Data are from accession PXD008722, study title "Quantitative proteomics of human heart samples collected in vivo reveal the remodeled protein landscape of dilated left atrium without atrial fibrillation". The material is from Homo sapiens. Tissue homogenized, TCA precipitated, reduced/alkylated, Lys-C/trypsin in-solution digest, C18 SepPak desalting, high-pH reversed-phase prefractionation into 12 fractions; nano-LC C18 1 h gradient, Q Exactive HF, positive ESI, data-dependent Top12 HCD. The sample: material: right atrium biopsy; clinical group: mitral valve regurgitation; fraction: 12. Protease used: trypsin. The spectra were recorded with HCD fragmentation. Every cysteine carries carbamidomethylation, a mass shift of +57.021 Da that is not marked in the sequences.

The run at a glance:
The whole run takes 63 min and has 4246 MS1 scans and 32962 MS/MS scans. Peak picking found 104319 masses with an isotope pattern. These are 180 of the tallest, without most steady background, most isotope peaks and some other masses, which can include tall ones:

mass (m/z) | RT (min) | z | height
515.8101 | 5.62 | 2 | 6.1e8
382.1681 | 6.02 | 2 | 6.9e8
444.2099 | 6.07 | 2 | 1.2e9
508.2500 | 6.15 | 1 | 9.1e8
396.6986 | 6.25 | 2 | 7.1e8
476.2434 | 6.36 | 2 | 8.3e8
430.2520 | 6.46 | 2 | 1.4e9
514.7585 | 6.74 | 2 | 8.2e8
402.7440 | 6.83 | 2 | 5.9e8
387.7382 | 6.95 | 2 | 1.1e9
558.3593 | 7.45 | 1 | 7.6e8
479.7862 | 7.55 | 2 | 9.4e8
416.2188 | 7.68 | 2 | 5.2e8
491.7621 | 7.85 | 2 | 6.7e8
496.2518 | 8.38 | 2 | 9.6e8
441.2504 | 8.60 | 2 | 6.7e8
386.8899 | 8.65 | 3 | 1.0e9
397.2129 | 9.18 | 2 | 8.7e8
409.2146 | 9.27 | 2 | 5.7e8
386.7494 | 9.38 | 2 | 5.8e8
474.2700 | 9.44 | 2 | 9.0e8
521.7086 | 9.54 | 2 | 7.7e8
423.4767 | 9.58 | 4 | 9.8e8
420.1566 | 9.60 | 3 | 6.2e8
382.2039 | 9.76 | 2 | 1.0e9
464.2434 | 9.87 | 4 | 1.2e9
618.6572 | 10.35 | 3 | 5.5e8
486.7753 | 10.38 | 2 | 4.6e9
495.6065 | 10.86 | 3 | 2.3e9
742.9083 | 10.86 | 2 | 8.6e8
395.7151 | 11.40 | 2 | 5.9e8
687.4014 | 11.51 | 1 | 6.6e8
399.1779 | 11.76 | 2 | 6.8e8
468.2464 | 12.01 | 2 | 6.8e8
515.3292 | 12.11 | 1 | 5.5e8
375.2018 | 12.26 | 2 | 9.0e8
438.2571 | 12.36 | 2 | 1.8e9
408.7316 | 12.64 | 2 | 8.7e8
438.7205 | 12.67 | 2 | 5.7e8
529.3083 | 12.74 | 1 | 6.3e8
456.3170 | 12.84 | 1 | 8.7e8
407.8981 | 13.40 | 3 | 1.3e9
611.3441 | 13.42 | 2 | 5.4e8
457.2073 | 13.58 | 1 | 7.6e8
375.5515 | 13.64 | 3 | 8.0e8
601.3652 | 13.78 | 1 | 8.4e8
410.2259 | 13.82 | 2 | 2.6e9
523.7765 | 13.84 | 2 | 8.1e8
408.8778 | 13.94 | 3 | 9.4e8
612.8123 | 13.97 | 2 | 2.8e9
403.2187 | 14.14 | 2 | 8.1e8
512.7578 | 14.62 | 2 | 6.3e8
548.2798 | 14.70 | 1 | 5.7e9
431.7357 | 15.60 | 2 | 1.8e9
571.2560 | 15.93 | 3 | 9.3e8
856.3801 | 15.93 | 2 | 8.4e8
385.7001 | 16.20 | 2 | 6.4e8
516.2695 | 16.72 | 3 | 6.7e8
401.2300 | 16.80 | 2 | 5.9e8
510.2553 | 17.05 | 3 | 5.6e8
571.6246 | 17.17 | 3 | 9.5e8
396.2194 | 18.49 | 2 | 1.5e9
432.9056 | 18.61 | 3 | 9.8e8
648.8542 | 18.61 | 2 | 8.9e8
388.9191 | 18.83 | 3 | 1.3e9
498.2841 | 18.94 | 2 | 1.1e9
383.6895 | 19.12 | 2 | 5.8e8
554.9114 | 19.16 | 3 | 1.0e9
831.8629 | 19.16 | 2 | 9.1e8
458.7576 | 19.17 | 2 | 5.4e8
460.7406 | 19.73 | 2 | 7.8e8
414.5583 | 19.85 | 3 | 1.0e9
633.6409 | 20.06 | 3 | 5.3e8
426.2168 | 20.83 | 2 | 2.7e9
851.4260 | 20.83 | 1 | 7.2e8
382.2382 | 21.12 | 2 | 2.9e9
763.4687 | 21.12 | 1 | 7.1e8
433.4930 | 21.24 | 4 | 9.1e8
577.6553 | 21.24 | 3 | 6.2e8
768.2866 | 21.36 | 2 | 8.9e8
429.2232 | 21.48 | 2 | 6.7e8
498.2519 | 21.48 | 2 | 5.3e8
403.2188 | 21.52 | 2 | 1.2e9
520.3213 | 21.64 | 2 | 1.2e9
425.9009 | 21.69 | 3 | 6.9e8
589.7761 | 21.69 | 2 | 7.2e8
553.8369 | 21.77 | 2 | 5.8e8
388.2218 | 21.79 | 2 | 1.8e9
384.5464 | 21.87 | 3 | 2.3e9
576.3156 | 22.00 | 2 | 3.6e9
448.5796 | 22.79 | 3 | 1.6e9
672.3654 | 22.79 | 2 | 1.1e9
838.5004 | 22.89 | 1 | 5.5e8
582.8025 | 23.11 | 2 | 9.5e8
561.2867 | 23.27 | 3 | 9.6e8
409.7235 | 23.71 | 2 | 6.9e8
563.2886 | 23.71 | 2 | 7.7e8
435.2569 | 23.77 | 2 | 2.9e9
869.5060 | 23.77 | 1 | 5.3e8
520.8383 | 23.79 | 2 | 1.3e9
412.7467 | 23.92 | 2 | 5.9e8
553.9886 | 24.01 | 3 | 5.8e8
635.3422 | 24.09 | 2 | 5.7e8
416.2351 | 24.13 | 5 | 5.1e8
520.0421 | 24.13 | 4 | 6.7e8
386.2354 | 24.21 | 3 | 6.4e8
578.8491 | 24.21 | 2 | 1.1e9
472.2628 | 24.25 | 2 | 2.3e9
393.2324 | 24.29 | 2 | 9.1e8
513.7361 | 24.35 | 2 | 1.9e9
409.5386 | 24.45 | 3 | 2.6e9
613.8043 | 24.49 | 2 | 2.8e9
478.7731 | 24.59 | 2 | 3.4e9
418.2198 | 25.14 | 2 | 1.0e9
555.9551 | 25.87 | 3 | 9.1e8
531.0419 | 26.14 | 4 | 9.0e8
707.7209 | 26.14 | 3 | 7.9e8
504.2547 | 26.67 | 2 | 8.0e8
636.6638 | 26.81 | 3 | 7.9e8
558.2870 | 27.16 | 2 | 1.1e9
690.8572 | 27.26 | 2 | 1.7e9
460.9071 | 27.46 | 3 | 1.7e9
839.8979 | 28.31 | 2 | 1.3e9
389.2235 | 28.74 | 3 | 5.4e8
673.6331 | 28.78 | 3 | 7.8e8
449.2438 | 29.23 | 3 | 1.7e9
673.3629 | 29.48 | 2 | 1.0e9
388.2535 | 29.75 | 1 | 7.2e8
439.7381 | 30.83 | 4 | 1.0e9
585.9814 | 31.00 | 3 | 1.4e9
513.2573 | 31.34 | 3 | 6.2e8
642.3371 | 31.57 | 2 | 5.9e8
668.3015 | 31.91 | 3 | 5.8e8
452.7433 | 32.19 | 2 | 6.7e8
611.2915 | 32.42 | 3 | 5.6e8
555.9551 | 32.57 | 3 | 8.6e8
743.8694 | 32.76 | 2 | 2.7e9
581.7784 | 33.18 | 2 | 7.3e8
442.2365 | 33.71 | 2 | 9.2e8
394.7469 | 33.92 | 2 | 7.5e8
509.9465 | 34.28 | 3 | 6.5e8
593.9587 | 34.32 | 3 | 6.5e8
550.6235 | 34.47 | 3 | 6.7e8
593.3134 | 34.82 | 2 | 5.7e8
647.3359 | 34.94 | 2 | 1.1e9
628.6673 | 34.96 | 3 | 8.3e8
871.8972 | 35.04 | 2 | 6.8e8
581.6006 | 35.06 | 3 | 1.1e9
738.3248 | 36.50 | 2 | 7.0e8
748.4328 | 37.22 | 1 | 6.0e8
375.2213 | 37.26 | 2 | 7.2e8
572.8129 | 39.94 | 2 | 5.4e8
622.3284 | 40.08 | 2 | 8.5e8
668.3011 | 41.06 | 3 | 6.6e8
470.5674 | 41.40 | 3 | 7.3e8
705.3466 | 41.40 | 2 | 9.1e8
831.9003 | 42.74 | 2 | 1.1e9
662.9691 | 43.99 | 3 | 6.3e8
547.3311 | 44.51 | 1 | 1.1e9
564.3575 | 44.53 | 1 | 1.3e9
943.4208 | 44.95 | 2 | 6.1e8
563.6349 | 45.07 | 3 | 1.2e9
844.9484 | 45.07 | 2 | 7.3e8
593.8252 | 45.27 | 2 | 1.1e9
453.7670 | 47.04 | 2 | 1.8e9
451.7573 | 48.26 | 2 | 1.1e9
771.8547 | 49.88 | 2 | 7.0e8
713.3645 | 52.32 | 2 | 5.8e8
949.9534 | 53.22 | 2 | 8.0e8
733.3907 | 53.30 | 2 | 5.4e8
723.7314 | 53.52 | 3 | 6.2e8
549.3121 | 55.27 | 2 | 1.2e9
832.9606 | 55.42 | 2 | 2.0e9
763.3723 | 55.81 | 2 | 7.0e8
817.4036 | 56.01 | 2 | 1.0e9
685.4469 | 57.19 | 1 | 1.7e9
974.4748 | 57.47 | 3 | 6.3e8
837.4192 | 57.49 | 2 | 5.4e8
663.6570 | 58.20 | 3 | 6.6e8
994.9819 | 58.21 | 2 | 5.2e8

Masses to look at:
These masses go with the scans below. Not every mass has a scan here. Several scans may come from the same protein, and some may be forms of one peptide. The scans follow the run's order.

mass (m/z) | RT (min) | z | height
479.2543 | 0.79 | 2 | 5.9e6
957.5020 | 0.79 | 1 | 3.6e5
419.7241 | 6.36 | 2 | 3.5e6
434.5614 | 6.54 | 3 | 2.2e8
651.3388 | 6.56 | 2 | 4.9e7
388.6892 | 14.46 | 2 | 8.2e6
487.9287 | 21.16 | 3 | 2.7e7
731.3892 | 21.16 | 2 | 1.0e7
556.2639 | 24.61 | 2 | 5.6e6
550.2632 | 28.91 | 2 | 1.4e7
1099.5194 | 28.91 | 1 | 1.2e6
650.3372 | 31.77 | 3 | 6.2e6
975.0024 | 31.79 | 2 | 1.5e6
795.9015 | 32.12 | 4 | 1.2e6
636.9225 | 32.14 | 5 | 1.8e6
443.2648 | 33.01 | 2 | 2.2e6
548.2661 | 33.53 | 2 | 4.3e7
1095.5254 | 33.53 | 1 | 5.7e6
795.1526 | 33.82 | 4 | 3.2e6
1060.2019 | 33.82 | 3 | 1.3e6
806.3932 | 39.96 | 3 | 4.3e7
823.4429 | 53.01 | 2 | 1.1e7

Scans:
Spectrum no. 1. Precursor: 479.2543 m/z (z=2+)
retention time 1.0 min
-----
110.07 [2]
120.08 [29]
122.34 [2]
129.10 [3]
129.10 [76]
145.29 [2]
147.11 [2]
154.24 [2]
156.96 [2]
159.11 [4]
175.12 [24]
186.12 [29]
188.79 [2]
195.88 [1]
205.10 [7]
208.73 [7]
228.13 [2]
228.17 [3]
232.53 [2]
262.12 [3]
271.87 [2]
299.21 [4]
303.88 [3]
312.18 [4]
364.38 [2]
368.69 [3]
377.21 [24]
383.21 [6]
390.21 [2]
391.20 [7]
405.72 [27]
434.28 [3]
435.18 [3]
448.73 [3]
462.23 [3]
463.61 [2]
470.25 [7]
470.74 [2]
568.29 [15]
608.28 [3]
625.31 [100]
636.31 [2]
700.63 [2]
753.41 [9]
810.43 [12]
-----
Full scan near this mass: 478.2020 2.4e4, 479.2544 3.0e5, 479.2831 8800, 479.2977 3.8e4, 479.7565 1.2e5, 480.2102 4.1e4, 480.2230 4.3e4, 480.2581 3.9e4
Best candidate: FGKGGQAHR
Match confidence: 0.99
Protein: Succinate dehydrogenase [ubiquinone] flavoprotein subunit, mitochondrial (SDHA, P31040)
Assignments:
- 110.07: imm H
- 120.08: imm F
- 175.12: y1
- 186.12: internal GK
- 205.10: b2
- 312.18: y2
- 368.69: y7-NH3²⁺
- 377.21: y7²⁺
- 383.21: y3
- 390.21: b4
- 405.72: y8²⁺
- 470.25: parent-H2O²⁺
- 470.74: parent-NH3²⁺
- 568.29: y5
- 608.28: y6-NH3
- 625.31: y6
- 753.41: y7
- 810.43: y8

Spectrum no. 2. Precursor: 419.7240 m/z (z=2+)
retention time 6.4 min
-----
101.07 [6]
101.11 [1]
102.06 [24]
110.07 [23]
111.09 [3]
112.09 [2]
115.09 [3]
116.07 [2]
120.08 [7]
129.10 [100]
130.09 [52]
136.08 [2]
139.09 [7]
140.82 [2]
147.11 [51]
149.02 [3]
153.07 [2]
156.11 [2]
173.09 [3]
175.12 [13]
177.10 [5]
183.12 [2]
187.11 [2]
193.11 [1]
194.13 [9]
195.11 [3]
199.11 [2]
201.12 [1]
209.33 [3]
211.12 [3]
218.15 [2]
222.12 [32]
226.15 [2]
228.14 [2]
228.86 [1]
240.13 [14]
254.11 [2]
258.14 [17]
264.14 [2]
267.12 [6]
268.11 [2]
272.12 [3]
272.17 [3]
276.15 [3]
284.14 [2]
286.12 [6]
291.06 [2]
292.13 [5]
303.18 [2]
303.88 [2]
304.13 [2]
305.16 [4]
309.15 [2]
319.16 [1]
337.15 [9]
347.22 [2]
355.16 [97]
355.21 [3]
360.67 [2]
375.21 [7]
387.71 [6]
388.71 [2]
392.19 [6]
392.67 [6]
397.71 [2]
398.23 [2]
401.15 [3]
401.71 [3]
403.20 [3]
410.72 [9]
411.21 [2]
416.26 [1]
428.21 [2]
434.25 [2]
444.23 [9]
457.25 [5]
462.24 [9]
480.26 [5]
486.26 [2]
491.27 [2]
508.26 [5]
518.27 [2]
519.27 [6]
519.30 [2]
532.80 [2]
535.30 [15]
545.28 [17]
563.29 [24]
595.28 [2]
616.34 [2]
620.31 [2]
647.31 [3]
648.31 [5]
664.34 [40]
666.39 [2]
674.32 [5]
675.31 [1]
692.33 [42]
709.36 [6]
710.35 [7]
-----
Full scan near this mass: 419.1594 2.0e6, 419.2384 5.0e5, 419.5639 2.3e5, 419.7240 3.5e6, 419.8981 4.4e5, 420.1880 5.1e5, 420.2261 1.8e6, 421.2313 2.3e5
Best candidate: RAFSTEK
Match confidence: 0.95
Protein: Actin-related protein 10 (ACTR10, Q9NZ32)
Assignments:
- 101.11: imm K
- 102.06: imm E
- 112.09: imm R-NH3
- 120.08: imm F
- 129.10: y1-H2O
- 130.09: y1-NH3
- 147.11: y1
- 211.12: b2-NH3
- 228.14: b2
- 258.14: y2-H2O
- 276.15: y2
- 347.22: a3
- 375.21: b3
- 410.72: parent-H2O²⁺
- 411.21: parent-NH3²⁺
- 434.25: a4
- 444.23: b4-H2O
- 462.24: b4
- 535.30: a5
- 545.28: b5-H2O
- 563.29: b5
- 664.34: a6
- 674.32: b6-H2O
- 675.31: b6-NH3
- 692.33: b6

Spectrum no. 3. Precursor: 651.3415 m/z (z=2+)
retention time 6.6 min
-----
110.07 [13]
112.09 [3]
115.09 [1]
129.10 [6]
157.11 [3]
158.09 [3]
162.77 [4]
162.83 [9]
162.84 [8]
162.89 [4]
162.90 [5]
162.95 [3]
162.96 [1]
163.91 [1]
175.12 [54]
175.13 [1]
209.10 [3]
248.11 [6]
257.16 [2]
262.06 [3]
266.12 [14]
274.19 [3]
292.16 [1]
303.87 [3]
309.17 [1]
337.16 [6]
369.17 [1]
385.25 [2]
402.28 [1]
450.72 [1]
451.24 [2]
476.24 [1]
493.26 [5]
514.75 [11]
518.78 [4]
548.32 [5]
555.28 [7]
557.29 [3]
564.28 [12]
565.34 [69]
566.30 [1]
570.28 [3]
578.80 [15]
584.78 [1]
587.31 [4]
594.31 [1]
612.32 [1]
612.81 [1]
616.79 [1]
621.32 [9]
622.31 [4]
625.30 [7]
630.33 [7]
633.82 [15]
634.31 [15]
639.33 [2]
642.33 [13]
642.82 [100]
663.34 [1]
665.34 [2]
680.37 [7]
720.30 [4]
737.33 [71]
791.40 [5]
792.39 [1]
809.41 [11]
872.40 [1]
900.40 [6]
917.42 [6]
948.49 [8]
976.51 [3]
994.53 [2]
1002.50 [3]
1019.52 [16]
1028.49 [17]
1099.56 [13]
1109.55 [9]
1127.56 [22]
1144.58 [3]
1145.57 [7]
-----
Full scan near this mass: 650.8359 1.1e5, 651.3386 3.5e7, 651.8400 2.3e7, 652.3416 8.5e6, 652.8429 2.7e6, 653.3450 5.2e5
Best candidate: GAHAREDYKVR
Match confidence: 0.99
Protein: Succinate dehydrogenase [ubiquinone] flavoprotein subunit, mitochondrial (SDHA, P31040)
Assignments:
- 110.07: imm H
- 112.09: imm R-NH3
- 157.11: y1-H2O
- 158.09: y1-NH3
- 175.12: y1
- 209.10: internal AH
- 248.11: b3-H2O
- 257.16: y2-NH3
- 266.12: b3
- 274.19: y2
- 292.16: internal YK
- 309.17: a4
- 337.16: b4
- 369.17: b7²⁺
- 385.25: y3-NH3
- 402.28: y3
- 476.24: b5-NH3
- 493.26: b5
- 514.75: b9²⁺
- 518.78: y8²⁺
- 548.32: y4-NH3
- 555.28: b10-H2O²⁺
- 564.28: b10²⁺
- 565.34: y4
- 578.80: y9-NH3²⁺
- 587.31: y9²⁺
- 594.31: a6
- 622.31: b6
- 642.33: parent-H2O²⁺
- 642.82: parent-NH3²⁺
- 663.34: y5-NH3
- 680.37: y5
- 720.30: b7-NH3
- 737.33: b7
- 791.40: y6-H2O
- 792.39: y6-NH3
- 809.41: y6
- 872.40: a8
- 900.40: b8
- 948.49: y7-NH3
- 1019.52: y8-NH3
- 1028.49: b9
- 1099.56: a10
- 1109.55: b10-H2O
- 1127.56: b10

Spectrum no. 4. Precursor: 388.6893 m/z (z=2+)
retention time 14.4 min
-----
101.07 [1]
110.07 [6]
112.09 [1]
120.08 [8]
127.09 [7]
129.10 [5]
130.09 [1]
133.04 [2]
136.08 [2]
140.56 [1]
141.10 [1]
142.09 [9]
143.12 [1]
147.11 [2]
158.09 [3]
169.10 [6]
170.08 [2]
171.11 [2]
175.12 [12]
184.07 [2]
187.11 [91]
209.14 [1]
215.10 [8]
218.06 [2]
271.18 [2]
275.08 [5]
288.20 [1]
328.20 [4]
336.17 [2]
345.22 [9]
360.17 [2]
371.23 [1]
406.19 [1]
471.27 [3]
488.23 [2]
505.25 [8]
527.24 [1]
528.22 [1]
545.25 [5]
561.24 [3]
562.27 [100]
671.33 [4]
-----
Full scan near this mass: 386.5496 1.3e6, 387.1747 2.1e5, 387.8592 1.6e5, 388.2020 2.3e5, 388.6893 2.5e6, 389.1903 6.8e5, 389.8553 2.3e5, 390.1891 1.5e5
Best candidate: DVGCGLR
Match confidence: 0.99
Protein: Probable E3 ubiquitin-protein ligase HERC4 (HERC4, Q5GLZ8)
Assignments:
- 112.09: imm R-NH3
- 133.04: imm C(cam)
- 143.12: internal GL-CO
- 158.09: y1-NH3
- 171.11: internal GL
- 175.12: y1
- 187.11: a2
- 215.10: b2
- 218.06: internal GC
- 271.18: y2-NH3
- 275.08: internal GCG
- 288.20: y2
- 328.20: y3-NH3
- 345.22: y3
- 488.23: y4-NH3
- 505.25: y4
- 545.25: y5-NH3
- 562.27: y5

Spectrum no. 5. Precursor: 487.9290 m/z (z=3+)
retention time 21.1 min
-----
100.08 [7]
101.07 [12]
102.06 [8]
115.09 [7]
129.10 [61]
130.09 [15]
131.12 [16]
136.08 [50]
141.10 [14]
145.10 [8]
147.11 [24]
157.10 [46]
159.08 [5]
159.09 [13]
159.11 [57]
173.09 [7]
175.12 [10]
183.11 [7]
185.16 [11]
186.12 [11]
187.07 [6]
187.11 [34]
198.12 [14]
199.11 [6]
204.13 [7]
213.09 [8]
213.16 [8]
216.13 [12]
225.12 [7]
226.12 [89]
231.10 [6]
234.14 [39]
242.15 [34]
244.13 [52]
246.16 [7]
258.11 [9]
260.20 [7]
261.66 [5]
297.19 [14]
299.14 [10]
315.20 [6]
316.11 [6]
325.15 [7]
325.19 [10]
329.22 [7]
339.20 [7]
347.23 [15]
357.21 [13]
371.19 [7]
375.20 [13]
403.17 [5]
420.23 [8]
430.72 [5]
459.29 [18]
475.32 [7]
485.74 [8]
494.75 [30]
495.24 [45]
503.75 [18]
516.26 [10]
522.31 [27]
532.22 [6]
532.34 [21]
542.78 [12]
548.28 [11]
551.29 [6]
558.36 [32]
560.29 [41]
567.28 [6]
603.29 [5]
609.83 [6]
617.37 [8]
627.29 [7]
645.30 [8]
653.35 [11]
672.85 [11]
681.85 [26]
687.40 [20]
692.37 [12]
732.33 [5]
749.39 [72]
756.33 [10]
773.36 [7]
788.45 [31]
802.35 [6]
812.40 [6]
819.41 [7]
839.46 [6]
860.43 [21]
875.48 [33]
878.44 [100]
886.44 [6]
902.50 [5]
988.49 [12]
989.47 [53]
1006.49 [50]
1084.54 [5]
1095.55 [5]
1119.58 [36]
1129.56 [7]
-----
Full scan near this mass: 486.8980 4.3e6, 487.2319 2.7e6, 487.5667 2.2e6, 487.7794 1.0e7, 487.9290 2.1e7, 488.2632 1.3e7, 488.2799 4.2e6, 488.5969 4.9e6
Best candidate: VGSVLQEGCGKISK
Match confidence: 0.99
Protein: Succinate dehydrogenase [ubiquinone] flavoprotein subunit, mitochondrial (SDHA, P31040)
Assignments:
- 101.07: imm Q
- 102.06: imm E
- 129.10: a2
- 130.09: y1-NH3
- 147.11: y1
- 157.10: b2
- 159.08: internal EG-CO
- 185.16: internal VL-CO
- 186.12: internal GK
- 187.07: internal EG
- 213.16: internal VL
- 216.13: a3
- 226.12: b3-H2O
- 234.14: y2
- 242.15: internal LQ
- 244.13: b3
- 258.11: internal QE
- 325.19: b4-H2O
- 329.22: y3-H2O
- 347.23: y3
- 357.21: internal GSVL
- 371.19: internal LQE
- 375.20: y7²⁺
- 403.17: internal GCGK
- 430.72: y8-H2O²⁺
- 475.32: y4
- 494.75: y9-H2O²⁺
- 495.24: y9-NH3²⁺
- 503.75: y9²⁺
- 532.34: y5
- 551.29: y10-H2O²⁺
- 560.29: y10²⁺
- 609.83: y11²⁺
- 653.35: y12²⁺
- 672.85: y13-H2O²⁺
- 681.85: y13²⁺
- 692.37: y6
- 749.39: y7
- 860.43: y8-H2O
- 878.44: y8
- 988.49: y9-H2O
- 989.47: y9-NH3
- 1006.49: y9
- 1119.58: y10
Probable co-eluting peptide: VSTEVAQLK, 2+, precursor 487.78. Ions: b2 187.11, y2 260.20, y4 459.29, b5 516.26, y5 558.36, y6 687.40, y7 788.45, y8 875.48

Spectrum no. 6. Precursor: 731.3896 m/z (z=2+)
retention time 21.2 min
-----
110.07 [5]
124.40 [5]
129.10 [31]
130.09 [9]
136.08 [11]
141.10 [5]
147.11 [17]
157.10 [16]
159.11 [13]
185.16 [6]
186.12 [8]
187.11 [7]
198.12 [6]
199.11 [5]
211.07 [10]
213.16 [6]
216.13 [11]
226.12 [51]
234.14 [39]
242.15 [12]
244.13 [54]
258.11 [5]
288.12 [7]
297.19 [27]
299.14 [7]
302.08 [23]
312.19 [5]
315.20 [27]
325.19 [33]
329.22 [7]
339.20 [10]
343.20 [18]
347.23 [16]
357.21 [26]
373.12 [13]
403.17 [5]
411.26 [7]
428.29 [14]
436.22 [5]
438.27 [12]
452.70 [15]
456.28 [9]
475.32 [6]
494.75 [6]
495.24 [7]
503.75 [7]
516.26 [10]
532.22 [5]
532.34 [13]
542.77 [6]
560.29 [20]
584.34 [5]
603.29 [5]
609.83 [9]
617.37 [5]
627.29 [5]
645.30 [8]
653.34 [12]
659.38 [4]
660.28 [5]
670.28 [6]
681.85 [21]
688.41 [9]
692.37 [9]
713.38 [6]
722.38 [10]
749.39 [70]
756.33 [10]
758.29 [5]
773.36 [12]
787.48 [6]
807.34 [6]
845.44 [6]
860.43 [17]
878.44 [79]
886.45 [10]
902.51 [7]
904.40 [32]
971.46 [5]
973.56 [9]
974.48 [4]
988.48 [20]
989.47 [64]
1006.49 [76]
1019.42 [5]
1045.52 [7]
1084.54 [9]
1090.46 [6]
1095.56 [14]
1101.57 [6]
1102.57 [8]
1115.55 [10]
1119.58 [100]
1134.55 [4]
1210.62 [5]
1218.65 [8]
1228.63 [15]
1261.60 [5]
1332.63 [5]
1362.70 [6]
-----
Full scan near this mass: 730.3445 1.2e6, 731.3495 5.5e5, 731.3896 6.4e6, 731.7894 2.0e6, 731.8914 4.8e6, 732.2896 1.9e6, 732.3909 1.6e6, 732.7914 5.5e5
Same neutral mass as scan 5, in a different charge state and at about the same time. Shared peaks include scan 5's y8, y9, y9²⁺, y10, y10²⁺, y11²⁺, y12²⁺ and y13²⁺.
Best candidate: VGSVLQEGCGKISK
Match confidence: 0.99
Protein: Succinate dehydrogenase [ubiquinone] flavoprotein subunit, mitochondrial (SDHA, P31040)
Assignments:
- 129.10: a2
- 130.09: y1-NH3
- 147.11: y1
- 157.10: b2
- 159.11: internal SV-CO
- 185.16: internal VL-CO
- 186.12: internal GK
- 187.11: internal SV
- 213.16: internal VL
- 216.13: a3
- 226.12: b3-H2O
- 234.14: y2
- 242.15: internal LQ
- 244.13: b3
- 258.11: internal QE
- 315.20: a4
- 325.19: b4-H2O
- 329.22: y3-H2O
- 343.20: b4
- 347.23: y3
- 357.21: internal GSVL
- 403.17: internal GCGK
- 428.29: a5
- 438.27: b5-H2O
- 456.28: b5
- 475.32: y4
- 494.75: y9-H2O²⁺
- 495.24: y9-NH3²⁺
- 503.75: y9²⁺
- 532.34: y5
- 560.29: y10²⁺
- 584.34: b6
- 609.83: y11²⁺
- 653.34: y12²⁺
- 681.85: y13²⁺
- 692.37: y6
- 713.38: b7
- 722.38: parent-H2O²⁺
- 749.39: y7
- 860.43: y8-H2O
- 878.44: y8
- 988.48: y9-H2O
- 989.47: y9-NH3
- 1006.49: y9
- 1101.57: y10-H2O
- 1102.57: y10-H2O+i
- 1115.55: b11
- 1119.58: y10
- 1210.62: b12-H2O
- 1218.65: y11
- 1228.63: b12
- 1362.70: y13

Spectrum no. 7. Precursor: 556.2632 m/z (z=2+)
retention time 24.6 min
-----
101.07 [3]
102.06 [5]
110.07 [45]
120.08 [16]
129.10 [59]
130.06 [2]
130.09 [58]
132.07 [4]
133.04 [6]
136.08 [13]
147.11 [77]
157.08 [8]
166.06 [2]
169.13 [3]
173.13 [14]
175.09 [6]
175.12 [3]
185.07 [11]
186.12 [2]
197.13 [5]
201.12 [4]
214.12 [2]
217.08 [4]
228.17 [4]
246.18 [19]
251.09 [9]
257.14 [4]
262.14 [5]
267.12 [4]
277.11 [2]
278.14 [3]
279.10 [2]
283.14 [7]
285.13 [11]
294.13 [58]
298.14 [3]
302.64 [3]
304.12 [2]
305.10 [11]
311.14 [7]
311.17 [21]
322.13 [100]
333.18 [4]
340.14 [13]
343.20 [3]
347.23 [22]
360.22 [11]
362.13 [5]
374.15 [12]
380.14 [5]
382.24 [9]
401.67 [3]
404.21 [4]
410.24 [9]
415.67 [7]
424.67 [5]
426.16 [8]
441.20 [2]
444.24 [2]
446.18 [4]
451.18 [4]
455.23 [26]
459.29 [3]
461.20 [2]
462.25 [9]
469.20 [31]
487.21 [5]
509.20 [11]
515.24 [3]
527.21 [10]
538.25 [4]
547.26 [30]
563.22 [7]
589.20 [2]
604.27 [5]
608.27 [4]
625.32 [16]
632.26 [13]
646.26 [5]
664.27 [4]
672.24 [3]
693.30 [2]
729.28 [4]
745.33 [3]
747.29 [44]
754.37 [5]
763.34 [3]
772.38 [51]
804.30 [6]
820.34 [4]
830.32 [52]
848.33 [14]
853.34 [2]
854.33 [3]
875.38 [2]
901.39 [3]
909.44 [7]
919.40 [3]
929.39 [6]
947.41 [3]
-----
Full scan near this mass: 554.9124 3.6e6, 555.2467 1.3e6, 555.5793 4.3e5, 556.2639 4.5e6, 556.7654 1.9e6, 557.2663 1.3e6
Best candidate: W(ox)HFYDTVK
Match confidence: 0.75
Protein: Succinate dehydrogenase [ubiquinone] flavoprotein subunit, mitochondrial (SDHA, P31040), if the peptide is right
Assignments:
- 110.07: imm H
- 120.08: imm F
- 129.10: y1-H2O
- 130.09: y1-NH3
- 136.08: imm Y
- 147.11: y1
- 173.13: internal TV-CO
- 175.09: a1
- 201.12: internal TV
- 217.08: internal DT
- 228.17: y2-H2O
- 246.18: y2
- 257.14: internal HF-CO
- 279.10: internal YD
- 283.14: internal FY-CO
- 285.13: internal HF
- 311.14: internal FY
- 322.13: b2-H2O
- 340.14: b2
- 347.23: y3
- 362.13: internal YDT-H2O
- 374.15: b5-H2O²⁺
- 380.14: internal YDT
- 424.67: b6-H2O²⁺
- 426.16: internal FYD
- 444.24: y4-H2O
- 455.23: y7²⁺
- 462.25: y4
- 469.20: b3-H2O
- 487.21: b3
- 527.21: internal FYDT
- 547.26: parent-H2O²⁺
- 563.22: internal HFYD
- 625.32: y5
- 632.26: b4-H2O
- 747.29: b5-H2O
- 754.37: y6-H2O
- 772.38: y6
- 848.33: b6-H2O
- 909.44: y7
- 947.41: b7-H2O

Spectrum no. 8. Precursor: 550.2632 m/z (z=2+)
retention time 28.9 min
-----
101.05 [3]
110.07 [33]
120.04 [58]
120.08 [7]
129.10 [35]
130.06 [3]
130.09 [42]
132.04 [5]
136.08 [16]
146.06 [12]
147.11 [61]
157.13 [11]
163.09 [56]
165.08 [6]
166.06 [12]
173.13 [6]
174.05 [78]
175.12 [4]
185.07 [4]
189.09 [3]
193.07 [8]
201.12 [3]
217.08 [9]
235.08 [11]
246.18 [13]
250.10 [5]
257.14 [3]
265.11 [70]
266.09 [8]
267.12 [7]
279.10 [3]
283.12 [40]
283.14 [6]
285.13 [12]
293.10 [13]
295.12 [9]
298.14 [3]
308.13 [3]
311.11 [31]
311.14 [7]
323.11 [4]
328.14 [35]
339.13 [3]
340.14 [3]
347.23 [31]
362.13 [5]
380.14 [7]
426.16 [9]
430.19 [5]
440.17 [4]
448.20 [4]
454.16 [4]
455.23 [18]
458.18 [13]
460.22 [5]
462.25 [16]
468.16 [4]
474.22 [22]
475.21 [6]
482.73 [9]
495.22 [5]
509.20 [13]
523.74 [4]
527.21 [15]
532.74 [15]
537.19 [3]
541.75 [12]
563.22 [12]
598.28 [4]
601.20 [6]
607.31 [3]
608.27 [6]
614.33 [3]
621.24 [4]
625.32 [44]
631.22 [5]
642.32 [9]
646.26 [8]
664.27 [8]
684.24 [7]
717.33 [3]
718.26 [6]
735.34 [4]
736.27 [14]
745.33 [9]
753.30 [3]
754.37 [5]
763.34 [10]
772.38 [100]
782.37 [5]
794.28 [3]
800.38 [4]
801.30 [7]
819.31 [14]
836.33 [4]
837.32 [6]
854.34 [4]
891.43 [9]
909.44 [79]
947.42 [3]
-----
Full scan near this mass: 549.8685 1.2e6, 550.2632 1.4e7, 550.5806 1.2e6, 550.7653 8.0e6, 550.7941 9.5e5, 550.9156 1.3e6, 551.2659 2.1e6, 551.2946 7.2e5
Best candidate: W(kyn)HFYDTVK
Match confidence: 0.90
Protein: Succinate dehydrogenase [ubiquinone] flavoprotein subunit, mitochondrial (SDHA, P31040)
Assignments:
- 110.07: imm H
- 120.08: imm F
- 129.10: y1-H2O
- 130.09: y1-NH3
- 136.08: imm Y
- 147.11: y1
- 163.09: a1
- 173.13: internal TV-CO
- 189.09: internal DT-CO
- 201.12: internal TV
- 217.08: internal DT
- 246.18: y2
- 257.14: internal HF-CO
- 279.10: internal YD
- 283.14: internal FY-CO
- 285.13: internal HF
- 311.14: internal FY
- 328.14: b2
- 347.23: y3
- 362.13: internal YDT-H2O
- 380.14: internal YDT
- 426.16: internal FYD
- 448.20: internal HFY
- 455.23: y7²⁺
- 462.25: y4
- 475.21: b3
- 527.21: internal FYDT
- 541.75: parent-NH3²⁺
- 563.22: internal HFYD
- 607.31: y5-H2O
- 625.32: y5
- 753.30: b5
- 754.37: y6-H2O
- 772.38: y6
- 836.33: b6-H2O
- 854.34: b6
- 891.43: y7-H2O
- 909.44: y7

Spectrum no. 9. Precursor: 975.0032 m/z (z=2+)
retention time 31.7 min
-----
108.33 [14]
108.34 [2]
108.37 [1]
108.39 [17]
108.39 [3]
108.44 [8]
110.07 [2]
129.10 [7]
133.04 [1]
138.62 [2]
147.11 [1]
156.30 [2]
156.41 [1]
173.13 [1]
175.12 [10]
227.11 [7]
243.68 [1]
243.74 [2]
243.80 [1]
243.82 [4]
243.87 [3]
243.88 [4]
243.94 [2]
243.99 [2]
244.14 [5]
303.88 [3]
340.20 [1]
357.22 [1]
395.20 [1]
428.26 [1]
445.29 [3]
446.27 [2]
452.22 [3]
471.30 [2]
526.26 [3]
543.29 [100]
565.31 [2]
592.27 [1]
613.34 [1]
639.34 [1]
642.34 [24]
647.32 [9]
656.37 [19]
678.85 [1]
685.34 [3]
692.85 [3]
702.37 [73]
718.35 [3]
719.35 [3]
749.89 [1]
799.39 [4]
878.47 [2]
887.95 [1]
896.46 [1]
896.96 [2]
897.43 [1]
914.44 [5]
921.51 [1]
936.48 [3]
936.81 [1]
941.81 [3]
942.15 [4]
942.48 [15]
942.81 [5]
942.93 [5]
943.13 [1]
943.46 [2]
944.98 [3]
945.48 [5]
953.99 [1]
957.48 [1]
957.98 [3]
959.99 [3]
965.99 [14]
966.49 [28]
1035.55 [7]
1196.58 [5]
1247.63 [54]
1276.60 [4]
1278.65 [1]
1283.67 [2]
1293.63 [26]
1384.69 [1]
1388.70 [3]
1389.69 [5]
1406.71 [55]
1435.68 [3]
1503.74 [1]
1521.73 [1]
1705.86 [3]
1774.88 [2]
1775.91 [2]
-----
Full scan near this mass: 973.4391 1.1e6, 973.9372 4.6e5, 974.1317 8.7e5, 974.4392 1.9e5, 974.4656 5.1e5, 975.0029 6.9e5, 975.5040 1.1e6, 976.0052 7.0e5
Best candidate: SRIADLPPANPDHIGGYR
Match confidence: 0.99
Protein: Electrogenic aspartate/glutamate antiporter SLC25A12, mitochondrial (SLC25A12, O75746)
Assignments:
- 110.07: imm H
- 175.12: y1
- 227.11: b2-NH3
- 244.14: b2
- 340.20: b3-NH3
- 357.22: b3
- 395.20: y3
- 428.26: b4
- 452.22: y4
- 526.26: b5-NH3
- 543.29: b5
- 565.31: y5
- 592.27: internal PPANPD
- 639.34: b6-NH3
- 647.32: y12²⁺
- 656.37: b6
- 685.34: y6-NH3
- 692.85: b13²⁺
- 702.37: y6
- 887.95: b17²⁺
- 914.44: y8
- 921.51: b9
- 965.99: parent-H2O²⁺
- 966.49: parent-NH3²⁺
- 1035.55: b10
- 1196.58: y11
- 1247.63: b12
- 1276.60: y12-NH3
- 1293.63: y12
- 1384.69: b13
- 1388.70: y13-H2O
- 1389.69: y13-NH3
- 1406.71: y13
- 1503.74: y14-H2O
- 1521.73: y14
- 1705.86: y16
- 1774.88: b17

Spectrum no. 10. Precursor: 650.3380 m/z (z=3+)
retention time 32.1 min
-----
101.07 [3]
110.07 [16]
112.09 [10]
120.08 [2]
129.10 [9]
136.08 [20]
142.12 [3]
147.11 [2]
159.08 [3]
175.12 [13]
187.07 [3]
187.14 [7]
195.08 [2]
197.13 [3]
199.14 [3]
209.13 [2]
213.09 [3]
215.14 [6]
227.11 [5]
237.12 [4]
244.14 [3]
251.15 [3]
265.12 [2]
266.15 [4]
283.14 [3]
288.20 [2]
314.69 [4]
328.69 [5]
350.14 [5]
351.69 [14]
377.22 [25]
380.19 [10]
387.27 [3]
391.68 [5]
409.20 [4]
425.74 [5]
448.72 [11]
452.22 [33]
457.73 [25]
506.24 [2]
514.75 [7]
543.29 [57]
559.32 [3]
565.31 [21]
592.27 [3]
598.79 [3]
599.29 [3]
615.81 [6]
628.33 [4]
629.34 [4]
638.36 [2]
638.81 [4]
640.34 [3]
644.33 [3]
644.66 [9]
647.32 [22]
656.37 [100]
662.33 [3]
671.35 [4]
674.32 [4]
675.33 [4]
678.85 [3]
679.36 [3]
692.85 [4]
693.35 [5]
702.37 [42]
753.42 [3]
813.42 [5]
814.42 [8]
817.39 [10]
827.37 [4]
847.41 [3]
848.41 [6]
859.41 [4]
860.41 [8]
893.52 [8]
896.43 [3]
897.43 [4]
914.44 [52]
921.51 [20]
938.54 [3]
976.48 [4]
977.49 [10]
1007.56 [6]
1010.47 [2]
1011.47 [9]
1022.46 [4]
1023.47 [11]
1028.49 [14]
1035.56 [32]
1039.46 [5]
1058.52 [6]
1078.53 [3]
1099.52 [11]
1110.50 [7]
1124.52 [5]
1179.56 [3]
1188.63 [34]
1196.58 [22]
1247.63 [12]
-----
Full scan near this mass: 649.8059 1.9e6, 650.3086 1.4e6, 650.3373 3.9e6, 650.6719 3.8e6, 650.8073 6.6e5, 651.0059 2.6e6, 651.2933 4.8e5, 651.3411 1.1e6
Same neutral mass as scan 9, in a different charge state and at about the same time. The peaks in common include scan 9's b13²⁺, y1, y4, y5, y6, y8, y11 and y12²⁺.
Best candidate: SRIADLPPANPDHIGGYR
Match confidence: 0.99
Protein: Electrogenic aspartate/glutamate antiporter SLC25A12, mitochondrial (SLC25A12, O75746)
Assignments:
- 110.07: imm H
- 112.09: imm R-NH3
- 136.08: imm Y
- 159.08: internal AD-CO
- 175.12: y1
- 187.07: internal AD
- 213.09: internal PD
- 227.11: b2-NH3
- 244.14: b2
- 251.15: internal HI
- 266.15: internal PPA
- 283.14: internal PAN
- 328.69: b6²⁺
- 350.14: internal PDH
- 351.69: y6²⁺
- 377.22: b7²⁺
- 380.19: internal PPAN
- 409.20: y7²⁺
- 425.74: b8²⁺
- 448.72: y8-H2O²⁺
- 452.22: y4
- 457.73: y8²⁺
- 506.24: y9-NH3²⁺
- 514.75: y9²⁺
- 543.29: b5
- 565.31: y5
- 592.27: internal PPANPD
- 598.79: y11²⁺
- 599.29: y11²⁺+i
- 615.81: b12-NH3²⁺
- 638.36: b6-H2O
- 638.81: y12-NH3²⁺
- 644.33: parent-H2O³⁺
- 644.66: parent-NH3³⁺
- 647.32: y12²⁺
- 656.37: b6
- 692.85: b13²⁺
- 693.35: b13²⁺+i
- 702.37: y6
- 753.42: b7
- 817.39: y7
- 893.52: a9
- 896.43: y8-H2O
- 914.44: y8
- 921.51: b9
- 1007.56: a10
- 1010.47: y9-H2O
- 1011.47: y9-NH3
- 1028.49: y9
- 1035.56: b10
- 1099.52: y10
- 1179.56: y11-NH3
- 1196.58: y11
- 1247.63: b12

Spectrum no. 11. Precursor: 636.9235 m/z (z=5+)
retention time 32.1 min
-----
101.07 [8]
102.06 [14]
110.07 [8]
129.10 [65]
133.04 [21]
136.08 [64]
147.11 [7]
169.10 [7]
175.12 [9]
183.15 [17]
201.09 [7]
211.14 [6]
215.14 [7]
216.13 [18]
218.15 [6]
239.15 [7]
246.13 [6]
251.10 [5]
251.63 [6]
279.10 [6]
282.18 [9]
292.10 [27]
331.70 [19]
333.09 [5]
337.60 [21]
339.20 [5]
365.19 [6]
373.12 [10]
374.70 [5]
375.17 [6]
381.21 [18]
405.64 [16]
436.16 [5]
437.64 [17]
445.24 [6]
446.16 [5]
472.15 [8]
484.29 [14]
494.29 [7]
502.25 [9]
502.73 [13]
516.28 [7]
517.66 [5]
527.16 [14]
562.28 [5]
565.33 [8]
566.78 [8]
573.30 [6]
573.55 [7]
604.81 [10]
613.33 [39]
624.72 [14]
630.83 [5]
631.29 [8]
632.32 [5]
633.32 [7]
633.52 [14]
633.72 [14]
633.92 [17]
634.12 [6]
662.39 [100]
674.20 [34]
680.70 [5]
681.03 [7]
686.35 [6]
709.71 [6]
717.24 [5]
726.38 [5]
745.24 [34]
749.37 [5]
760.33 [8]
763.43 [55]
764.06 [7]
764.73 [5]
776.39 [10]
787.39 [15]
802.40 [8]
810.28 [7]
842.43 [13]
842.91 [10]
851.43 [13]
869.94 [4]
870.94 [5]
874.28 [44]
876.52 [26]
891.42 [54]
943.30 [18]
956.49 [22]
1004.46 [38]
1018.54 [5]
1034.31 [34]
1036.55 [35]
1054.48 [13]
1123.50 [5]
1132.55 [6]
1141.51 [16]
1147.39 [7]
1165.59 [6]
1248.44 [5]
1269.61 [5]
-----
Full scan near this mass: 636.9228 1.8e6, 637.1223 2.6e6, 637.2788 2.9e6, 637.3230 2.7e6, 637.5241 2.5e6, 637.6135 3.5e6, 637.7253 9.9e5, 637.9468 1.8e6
Best candidate: VRIDEYDYSKPIQGQQKKPFEEHW(kyn)R
Match confidence: 0.90
Protein: Succinate dehydrogenase [ubiquinone] flavoprotein subunit, mitochondrial (SDHA, P31040)
Assignments:
- 101.07: imm Q
- 102.06: imm E
- 110.07: imm H
- 136.08: imm Y
- 175.12: y1
- 239.15: b2-NH3
- 251.63: y3²⁺
- 339.20: internal PIQ
- 365.19: y2
- 484.29: b4
- 502.25: y3
- 502.73: y7²⁺
- 566.78: y8²⁺
- 613.33: b5
- 630.83: y9²⁺
- 633.32: parent-H2O⁵⁺
- 633.52: parent-NH3⁵⁺
- 633.72: parent-NH3⁵⁺+i
- 633.92: parent-NH3⁵⁺+2i
- 634.12: parent-NH3⁵⁺+3i
- 680.70: y16³⁺
- 681.03: y16³⁺+i
- 686.35: y10-NH3²⁺
- 709.71: y17³⁺
- 726.38: b18³⁺
- 760.33: y5
- 764.06: y18³⁺
- 776.39: b6
- 787.39: y12²⁺
- 802.40: y19³⁺
- 842.91: y13-NH3²⁺
- 851.43: y13²⁺
- 891.42: b7
- 956.49: y15²⁺
- 1004.46: y7
- 1054.48: b8
- 1123.50: b9-H2O
- 1132.55: y8
- 1141.51: b9
- 1269.61: b10

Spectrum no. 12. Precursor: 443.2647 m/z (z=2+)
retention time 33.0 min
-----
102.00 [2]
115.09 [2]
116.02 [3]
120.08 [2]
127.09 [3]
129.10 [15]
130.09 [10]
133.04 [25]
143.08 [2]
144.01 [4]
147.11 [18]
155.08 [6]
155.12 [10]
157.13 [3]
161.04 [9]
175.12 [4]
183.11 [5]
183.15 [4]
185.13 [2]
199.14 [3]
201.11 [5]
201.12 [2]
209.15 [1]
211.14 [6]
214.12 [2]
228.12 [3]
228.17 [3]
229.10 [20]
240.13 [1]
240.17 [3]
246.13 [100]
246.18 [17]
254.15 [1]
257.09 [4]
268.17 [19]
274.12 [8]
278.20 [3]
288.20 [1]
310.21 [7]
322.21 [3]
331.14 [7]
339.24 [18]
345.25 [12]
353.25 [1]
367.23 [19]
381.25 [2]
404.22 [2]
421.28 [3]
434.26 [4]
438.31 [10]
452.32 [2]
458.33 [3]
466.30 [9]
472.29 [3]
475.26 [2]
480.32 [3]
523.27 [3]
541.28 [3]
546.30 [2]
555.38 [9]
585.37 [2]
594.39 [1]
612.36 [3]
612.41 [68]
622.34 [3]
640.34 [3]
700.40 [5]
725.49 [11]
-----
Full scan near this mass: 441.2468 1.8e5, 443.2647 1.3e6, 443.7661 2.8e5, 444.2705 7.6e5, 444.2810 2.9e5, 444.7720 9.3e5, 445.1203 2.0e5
Best candidate: CLGPLVVK
Match confidence: 0.99
Protein: Cullin-associated NEDD8-dissociated protein 2 (CAND2, O75155)
Assignments:
- 127.09: internal GP-CO
- 129.10: y1-H2O
- 130.09: y1-NH3
- 133.04: a1
- 147.11: y1
- 155.08: internal GP
- 183.15: internal PL-CO
- 199.14: internal VV
- 211.14: internal PL
- 228.17: y2-H2O
- 246.13: a2
- 246.18: y2
- 268.17: internal LGP
- 274.12: b2
- 278.20: y5²⁺
- 310.21: internal PLV
- 331.14: b3
- 345.25: y3
- 367.23: internal GPLV
- 381.25: internal LGPL
- 434.26: parent-H2O²⁺
- 458.33: y4
- 523.27: b5-H2O
- 541.28: b5
- 555.38: y5
- 612.36: a6
- 612.41: y6
- 622.34: b6-H2O
- 640.34: b6
- 725.49: y7

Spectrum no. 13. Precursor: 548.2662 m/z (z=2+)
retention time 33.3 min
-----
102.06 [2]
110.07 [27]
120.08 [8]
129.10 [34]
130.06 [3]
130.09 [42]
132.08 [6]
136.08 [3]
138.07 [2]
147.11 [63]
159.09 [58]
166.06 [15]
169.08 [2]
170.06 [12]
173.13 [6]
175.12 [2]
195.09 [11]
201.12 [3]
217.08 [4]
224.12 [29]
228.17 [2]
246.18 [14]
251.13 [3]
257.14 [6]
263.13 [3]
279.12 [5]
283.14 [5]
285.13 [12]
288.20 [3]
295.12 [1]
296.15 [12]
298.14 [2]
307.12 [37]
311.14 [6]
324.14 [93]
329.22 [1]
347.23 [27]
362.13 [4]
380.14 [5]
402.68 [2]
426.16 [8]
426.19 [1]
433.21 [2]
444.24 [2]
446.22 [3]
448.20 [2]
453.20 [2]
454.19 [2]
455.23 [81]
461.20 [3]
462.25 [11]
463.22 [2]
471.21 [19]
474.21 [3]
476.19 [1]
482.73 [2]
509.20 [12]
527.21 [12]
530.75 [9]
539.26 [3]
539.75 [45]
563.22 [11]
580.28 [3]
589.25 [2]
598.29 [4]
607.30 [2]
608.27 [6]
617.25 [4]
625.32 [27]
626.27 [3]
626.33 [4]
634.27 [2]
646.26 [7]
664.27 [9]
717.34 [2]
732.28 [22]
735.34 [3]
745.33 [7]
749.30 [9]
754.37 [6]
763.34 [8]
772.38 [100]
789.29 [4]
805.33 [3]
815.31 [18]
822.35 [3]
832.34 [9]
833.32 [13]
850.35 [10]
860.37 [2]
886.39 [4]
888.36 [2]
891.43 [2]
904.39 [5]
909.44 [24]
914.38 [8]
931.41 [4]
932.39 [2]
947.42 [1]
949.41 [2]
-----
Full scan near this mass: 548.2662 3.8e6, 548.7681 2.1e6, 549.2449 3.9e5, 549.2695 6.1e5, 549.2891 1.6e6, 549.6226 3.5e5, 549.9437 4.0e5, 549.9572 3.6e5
Compared with scan 8, this peptide measures about 3.99 Da lighter. The peaks in common include scan 8's y1, y2, y3, y4, y5, y6, y7 and y7²⁺. Moved by the same mass: scan 8's b2 to 324.14, b3 to 471.21, b5 to 749.30, b6 to 850.35.
Best candidate: WHFYDTVK
Match confidence: 0.99
Protein: Succinate dehydrogenase [ubiquinone] flavoprotein subunit, mitochondrial (SDHA, P31040)
Assignments:
- 110.07: imm H
- 120.08: imm F
- 129.10: y1-H2O
- 130.09: y1-NH3
- 136.08: imm Y
- 147.11: y1
- 159.09: imm W
- 173.13: internal TV-CO
- 201.12: internal TV
- 217.08: internal DT
- 228.17: y2-H2O
- 246.18: y2
- 257.14: internal HF-CO
- 283.14: internal FY-CO
- 285.13: internal HF
- 296.15: a2
- 311.14: internal FY
- 324.14: b2
- 329.22: y3-H2O
- 347.23: y3
- 362.13: internal YDT-H2O
- 380.14: internal YDT
- 426.16: internal FYD
- 444.24: y4-H2O
- 446.22: y7-H2O²⁺
- 448.20: internal HFY
- 453.20: b3-H2O
- 455.23: y7²⁺
- 462.25: y4
- 471.21: b3
- 527.21: internal FYDT
- 539.26: parent-H2O²⁺
- 539.75: parent-NH3²⁺
- 563.22: internal HFYD
- 607.30: y5-H2O
- 625.32: y5
- 634.27: b4
- 749.30: b5
- 754.37: y6-H2O
- 772.38: y6
- 822.35: a6
- 832.34: b6-H2O
- 850.35: b6
- 891.43: y7-H2O
- 909.44: y7
- 931.41: b7-H2O
- 949.41: b7

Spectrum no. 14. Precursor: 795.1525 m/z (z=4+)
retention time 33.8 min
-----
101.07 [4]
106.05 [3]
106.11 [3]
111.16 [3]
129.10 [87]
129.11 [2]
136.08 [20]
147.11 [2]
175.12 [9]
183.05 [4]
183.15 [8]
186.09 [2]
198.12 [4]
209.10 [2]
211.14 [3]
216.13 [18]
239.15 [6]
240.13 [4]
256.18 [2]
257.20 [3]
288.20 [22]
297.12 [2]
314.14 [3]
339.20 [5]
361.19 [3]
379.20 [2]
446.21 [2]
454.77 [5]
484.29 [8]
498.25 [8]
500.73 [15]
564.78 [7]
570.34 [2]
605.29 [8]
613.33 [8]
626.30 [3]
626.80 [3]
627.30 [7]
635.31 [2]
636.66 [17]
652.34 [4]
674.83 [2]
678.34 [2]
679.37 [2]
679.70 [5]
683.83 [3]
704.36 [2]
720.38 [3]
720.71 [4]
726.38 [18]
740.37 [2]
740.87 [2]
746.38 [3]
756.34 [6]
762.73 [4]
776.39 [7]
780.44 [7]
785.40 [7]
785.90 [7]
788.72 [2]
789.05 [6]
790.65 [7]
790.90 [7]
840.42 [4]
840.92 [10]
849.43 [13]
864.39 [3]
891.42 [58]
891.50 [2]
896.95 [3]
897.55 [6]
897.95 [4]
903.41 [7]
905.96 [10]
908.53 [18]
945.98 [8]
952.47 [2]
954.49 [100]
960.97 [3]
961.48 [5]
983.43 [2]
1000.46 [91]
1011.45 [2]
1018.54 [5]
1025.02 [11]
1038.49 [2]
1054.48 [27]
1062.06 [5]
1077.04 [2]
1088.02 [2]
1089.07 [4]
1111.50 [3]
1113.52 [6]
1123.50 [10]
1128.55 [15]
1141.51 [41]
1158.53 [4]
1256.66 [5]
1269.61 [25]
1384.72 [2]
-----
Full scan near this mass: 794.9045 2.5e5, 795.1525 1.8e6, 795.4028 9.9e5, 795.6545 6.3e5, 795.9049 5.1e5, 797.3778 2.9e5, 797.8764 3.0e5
Best candidate: VRIDEYDYSKPIQGQQKKPFEEHWR selected as M+1
Match confidence: 0.99
Protein: Succinate dehydrogenase [ubiquinone] flavoprotein subunit, mitochondrial (SDHA, P31040)
Assignments:
- 101.07: imm Q
- 136.08: imm Y
- 175.12: y1
- 183.15: internal PI-CO
- 186.09: internal QG
- 198.12: internal SK-H2O
- 211.14: internal PI
- 216.13: internal SK
- 239.15: b2-NH3
- 256.18: b2
- 257.20: internal KK
- 314.14: internal QGQ
- 339.20: internal PIQ
- 361.19: y2
- 379.20: internal YSK
- 446.21: b7²⁺
- 484.29: b4
- 498.25: y3
- 500.73: y7²⁺
- 564.78: y8²⁺
- 613.33: b5
- 626.30: b10-H2O²⁺
- 626.80: b10-H2O²⁺+i
- 627.30: y4
- 635.31: b10²⁺
- 636.66: y15³⁺
- 652.34: internal PIQGQQ
- 674.83: b11-H2O²⁺
- 679.37: y16³⁺
- 679.70: y16³⁺+i
- 683.83: b11²⁺
- 726.38: b18³⁺
- 740.37: b12²⁺
- 740.87: b12²⁺+i
- 756.34: y5
- 762.73: y18³⁺
- 776.39: b6
- 785.40: y12²⁺
- 785.90: y12²⁺+i
- 790.65: parent-NH3⁴⁺
- 790.90: parent-NH3⁴⁺+i
- 840.42: y13-H2O²⁺
- 840.92: y13-NH3²⁺
- 849.43: y13²⁺
- 891.42: b7
- 896.95: b15²⁺
- 903.41: y6
- 905.96: y14²⁺
- 945.98: y15-NH3²⁺
- 952.47: b16-NH3²⁺
- 954.49: y15²⁺
- 960.97: b16²⁺
- 961.48: b16²⁺+i
- 983.43: y7-NH3
- 1000.46: y7
- 1018.54: y16²⁺
- 1025.02: b17²⁺
- 1054.48: b8
- 1062.06: y17²⁺
- 1089.07: b18²⁺
- 1113.52: a9
- 1123.50: b9-H2O
- 1128.55: y8
- 1141.51: b9
- 1256.66: y9
- 1269.61: b10
- 1384.72: y10

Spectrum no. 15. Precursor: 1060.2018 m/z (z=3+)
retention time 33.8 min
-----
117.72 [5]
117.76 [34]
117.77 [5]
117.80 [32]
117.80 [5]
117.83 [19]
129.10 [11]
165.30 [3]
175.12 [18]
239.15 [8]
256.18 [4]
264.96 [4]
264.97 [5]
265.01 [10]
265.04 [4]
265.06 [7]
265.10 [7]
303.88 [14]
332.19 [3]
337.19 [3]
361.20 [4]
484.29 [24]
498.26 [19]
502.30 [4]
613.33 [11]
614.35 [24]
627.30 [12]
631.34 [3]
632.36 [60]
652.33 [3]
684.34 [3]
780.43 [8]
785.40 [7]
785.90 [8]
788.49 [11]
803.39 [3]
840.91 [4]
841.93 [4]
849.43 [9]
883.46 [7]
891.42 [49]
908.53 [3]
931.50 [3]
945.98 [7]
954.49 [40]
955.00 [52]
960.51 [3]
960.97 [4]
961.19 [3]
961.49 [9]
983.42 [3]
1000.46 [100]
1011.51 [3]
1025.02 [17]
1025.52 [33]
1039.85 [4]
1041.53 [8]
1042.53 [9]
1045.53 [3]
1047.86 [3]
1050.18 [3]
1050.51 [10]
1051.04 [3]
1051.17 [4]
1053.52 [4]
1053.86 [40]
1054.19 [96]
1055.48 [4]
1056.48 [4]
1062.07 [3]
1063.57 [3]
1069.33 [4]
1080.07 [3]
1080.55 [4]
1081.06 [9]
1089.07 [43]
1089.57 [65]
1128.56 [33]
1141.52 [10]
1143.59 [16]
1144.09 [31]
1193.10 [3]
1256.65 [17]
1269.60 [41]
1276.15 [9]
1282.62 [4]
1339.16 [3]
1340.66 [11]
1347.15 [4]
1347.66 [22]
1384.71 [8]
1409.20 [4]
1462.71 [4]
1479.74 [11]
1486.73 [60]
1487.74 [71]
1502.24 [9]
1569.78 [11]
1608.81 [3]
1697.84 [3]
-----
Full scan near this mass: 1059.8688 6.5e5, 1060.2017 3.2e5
Best candidate: VRIDEYDYSKPIQGQQKKPFEEHWR selected as M+2
Match confidence: 0.99
Protein: Succinate dehydrogenase [ubiquinone] flavoprotein subunit, mitochondrial (SDHA, P31040)
Assignments:
- 175.12: y1
- 239.15: b2-NH3
- 256.18: b2
- 361.20: y2
- 484.29: b4
- 498.26: y3
- 613.33: b5
- 627.30: y4
- 684.34: y10-NH3²⁺
- 785.40: y12²⁺
- 785.90: y12²⁺+i
- 840.91: y13-NH3²⁺
- 849.43: y13²⁺
- 891.42: b7
- 945.98: y15-NH3²⁺
- 954.49: y15²⁺
- 955.00: y15²⁺+i
- 960.97: b16²⁺
- 983.42: y7-NH3
- 1000.46: y7
- 1025.02: b17²⁺
- 1025.52: b17²⁺+i
- 1053.52: parent-H2O³⁺
- 1053.86: parent-NH3³⁺
- 1054.19: parent-NH3³⁺+i
- 1062.07: y17²⁺
- 1080.07: b18-H2O²⁺
- 1080.55: b18-NH3²⁺
- 1081.06: b18-NH3²⁺+i
- 1089.07: b18²⁺
- 1089.57: b18²⁺+i
- 1128.56: y8
- 1141.52: b9
- 1143.59: y18²⁺
- 1144.09: y18²⁺+i
- 1256.65: y9
- 1269.60: b10
- 1347.15: y21²⁺
- 1347.66: y21²⁺+i
- 1384.71: y10
- 1462.71: b12-NH3
- 1479.74: b12
- 1569.78: y12
- 1697.84: y13

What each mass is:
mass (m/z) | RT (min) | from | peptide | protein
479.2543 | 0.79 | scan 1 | FGKGGQAHR | SDHA
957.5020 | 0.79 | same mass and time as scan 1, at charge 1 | FGKGGQAHR | SDHA
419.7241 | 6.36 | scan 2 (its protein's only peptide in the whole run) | RAFSTEK | ACTR10 (rests on one peptide)
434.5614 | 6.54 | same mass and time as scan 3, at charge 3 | GAHAREDYKVR | SDHA
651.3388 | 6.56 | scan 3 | GAHAREDYKVR | SDHA
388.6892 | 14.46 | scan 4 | DVGCGLR | HERC4
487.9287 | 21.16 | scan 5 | VGSVLQEGCGKISK | SDHA
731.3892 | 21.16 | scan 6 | VGSVLQEGCGKISK | SDHA
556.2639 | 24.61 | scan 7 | W(ox)HFYDTVK (uncertain) | SDHA, if the peptide is right
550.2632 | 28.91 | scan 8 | W(kyn)HFYDTVK | SDHA
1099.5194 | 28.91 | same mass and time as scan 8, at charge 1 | W(kyn)HFYDTVK | SDHA
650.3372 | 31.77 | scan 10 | SRIADLPPANPDHIGGYR | SLC25A12
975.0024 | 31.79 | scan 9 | SRIADLPPANPDHIGGYR | SLC25A12
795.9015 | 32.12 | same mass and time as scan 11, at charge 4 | VRIDEYDYSKPIQGQQKKPFEEHW(kyn)R | SDHA
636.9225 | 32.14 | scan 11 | VRIDEYDYSKPIQGQQKKPFEEHW(kyn)R | SDHA
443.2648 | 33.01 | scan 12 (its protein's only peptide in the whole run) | CLGPLVVK | CAND2 (rests on one peptide)
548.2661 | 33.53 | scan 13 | WHFYDTVK | SDHA
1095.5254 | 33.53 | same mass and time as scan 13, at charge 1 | WHFYDTVK | SDHA
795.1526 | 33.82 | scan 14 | VRIDEYDYSKPIQGQQKKPFEEHWR selected as M+1 | SDHA
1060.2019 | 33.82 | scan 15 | VRIDEYDYSKPIQGQQKKPFEEHWR selected as M+2 | SDHA
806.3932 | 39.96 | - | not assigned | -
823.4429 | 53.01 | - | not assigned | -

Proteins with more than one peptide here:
- Scans 1, 3, 5, 6, 8, 11, 13, 14 and 15: 5 peptides of Succinate dehydrogenase [ubiquinone] flavoprotein subunit, mitochondrial (SDHA, P31040). These scans cover residues 121-128, 180-188, 528-541 and 590-623 of its 664 residues. Scan 7 may belong here too.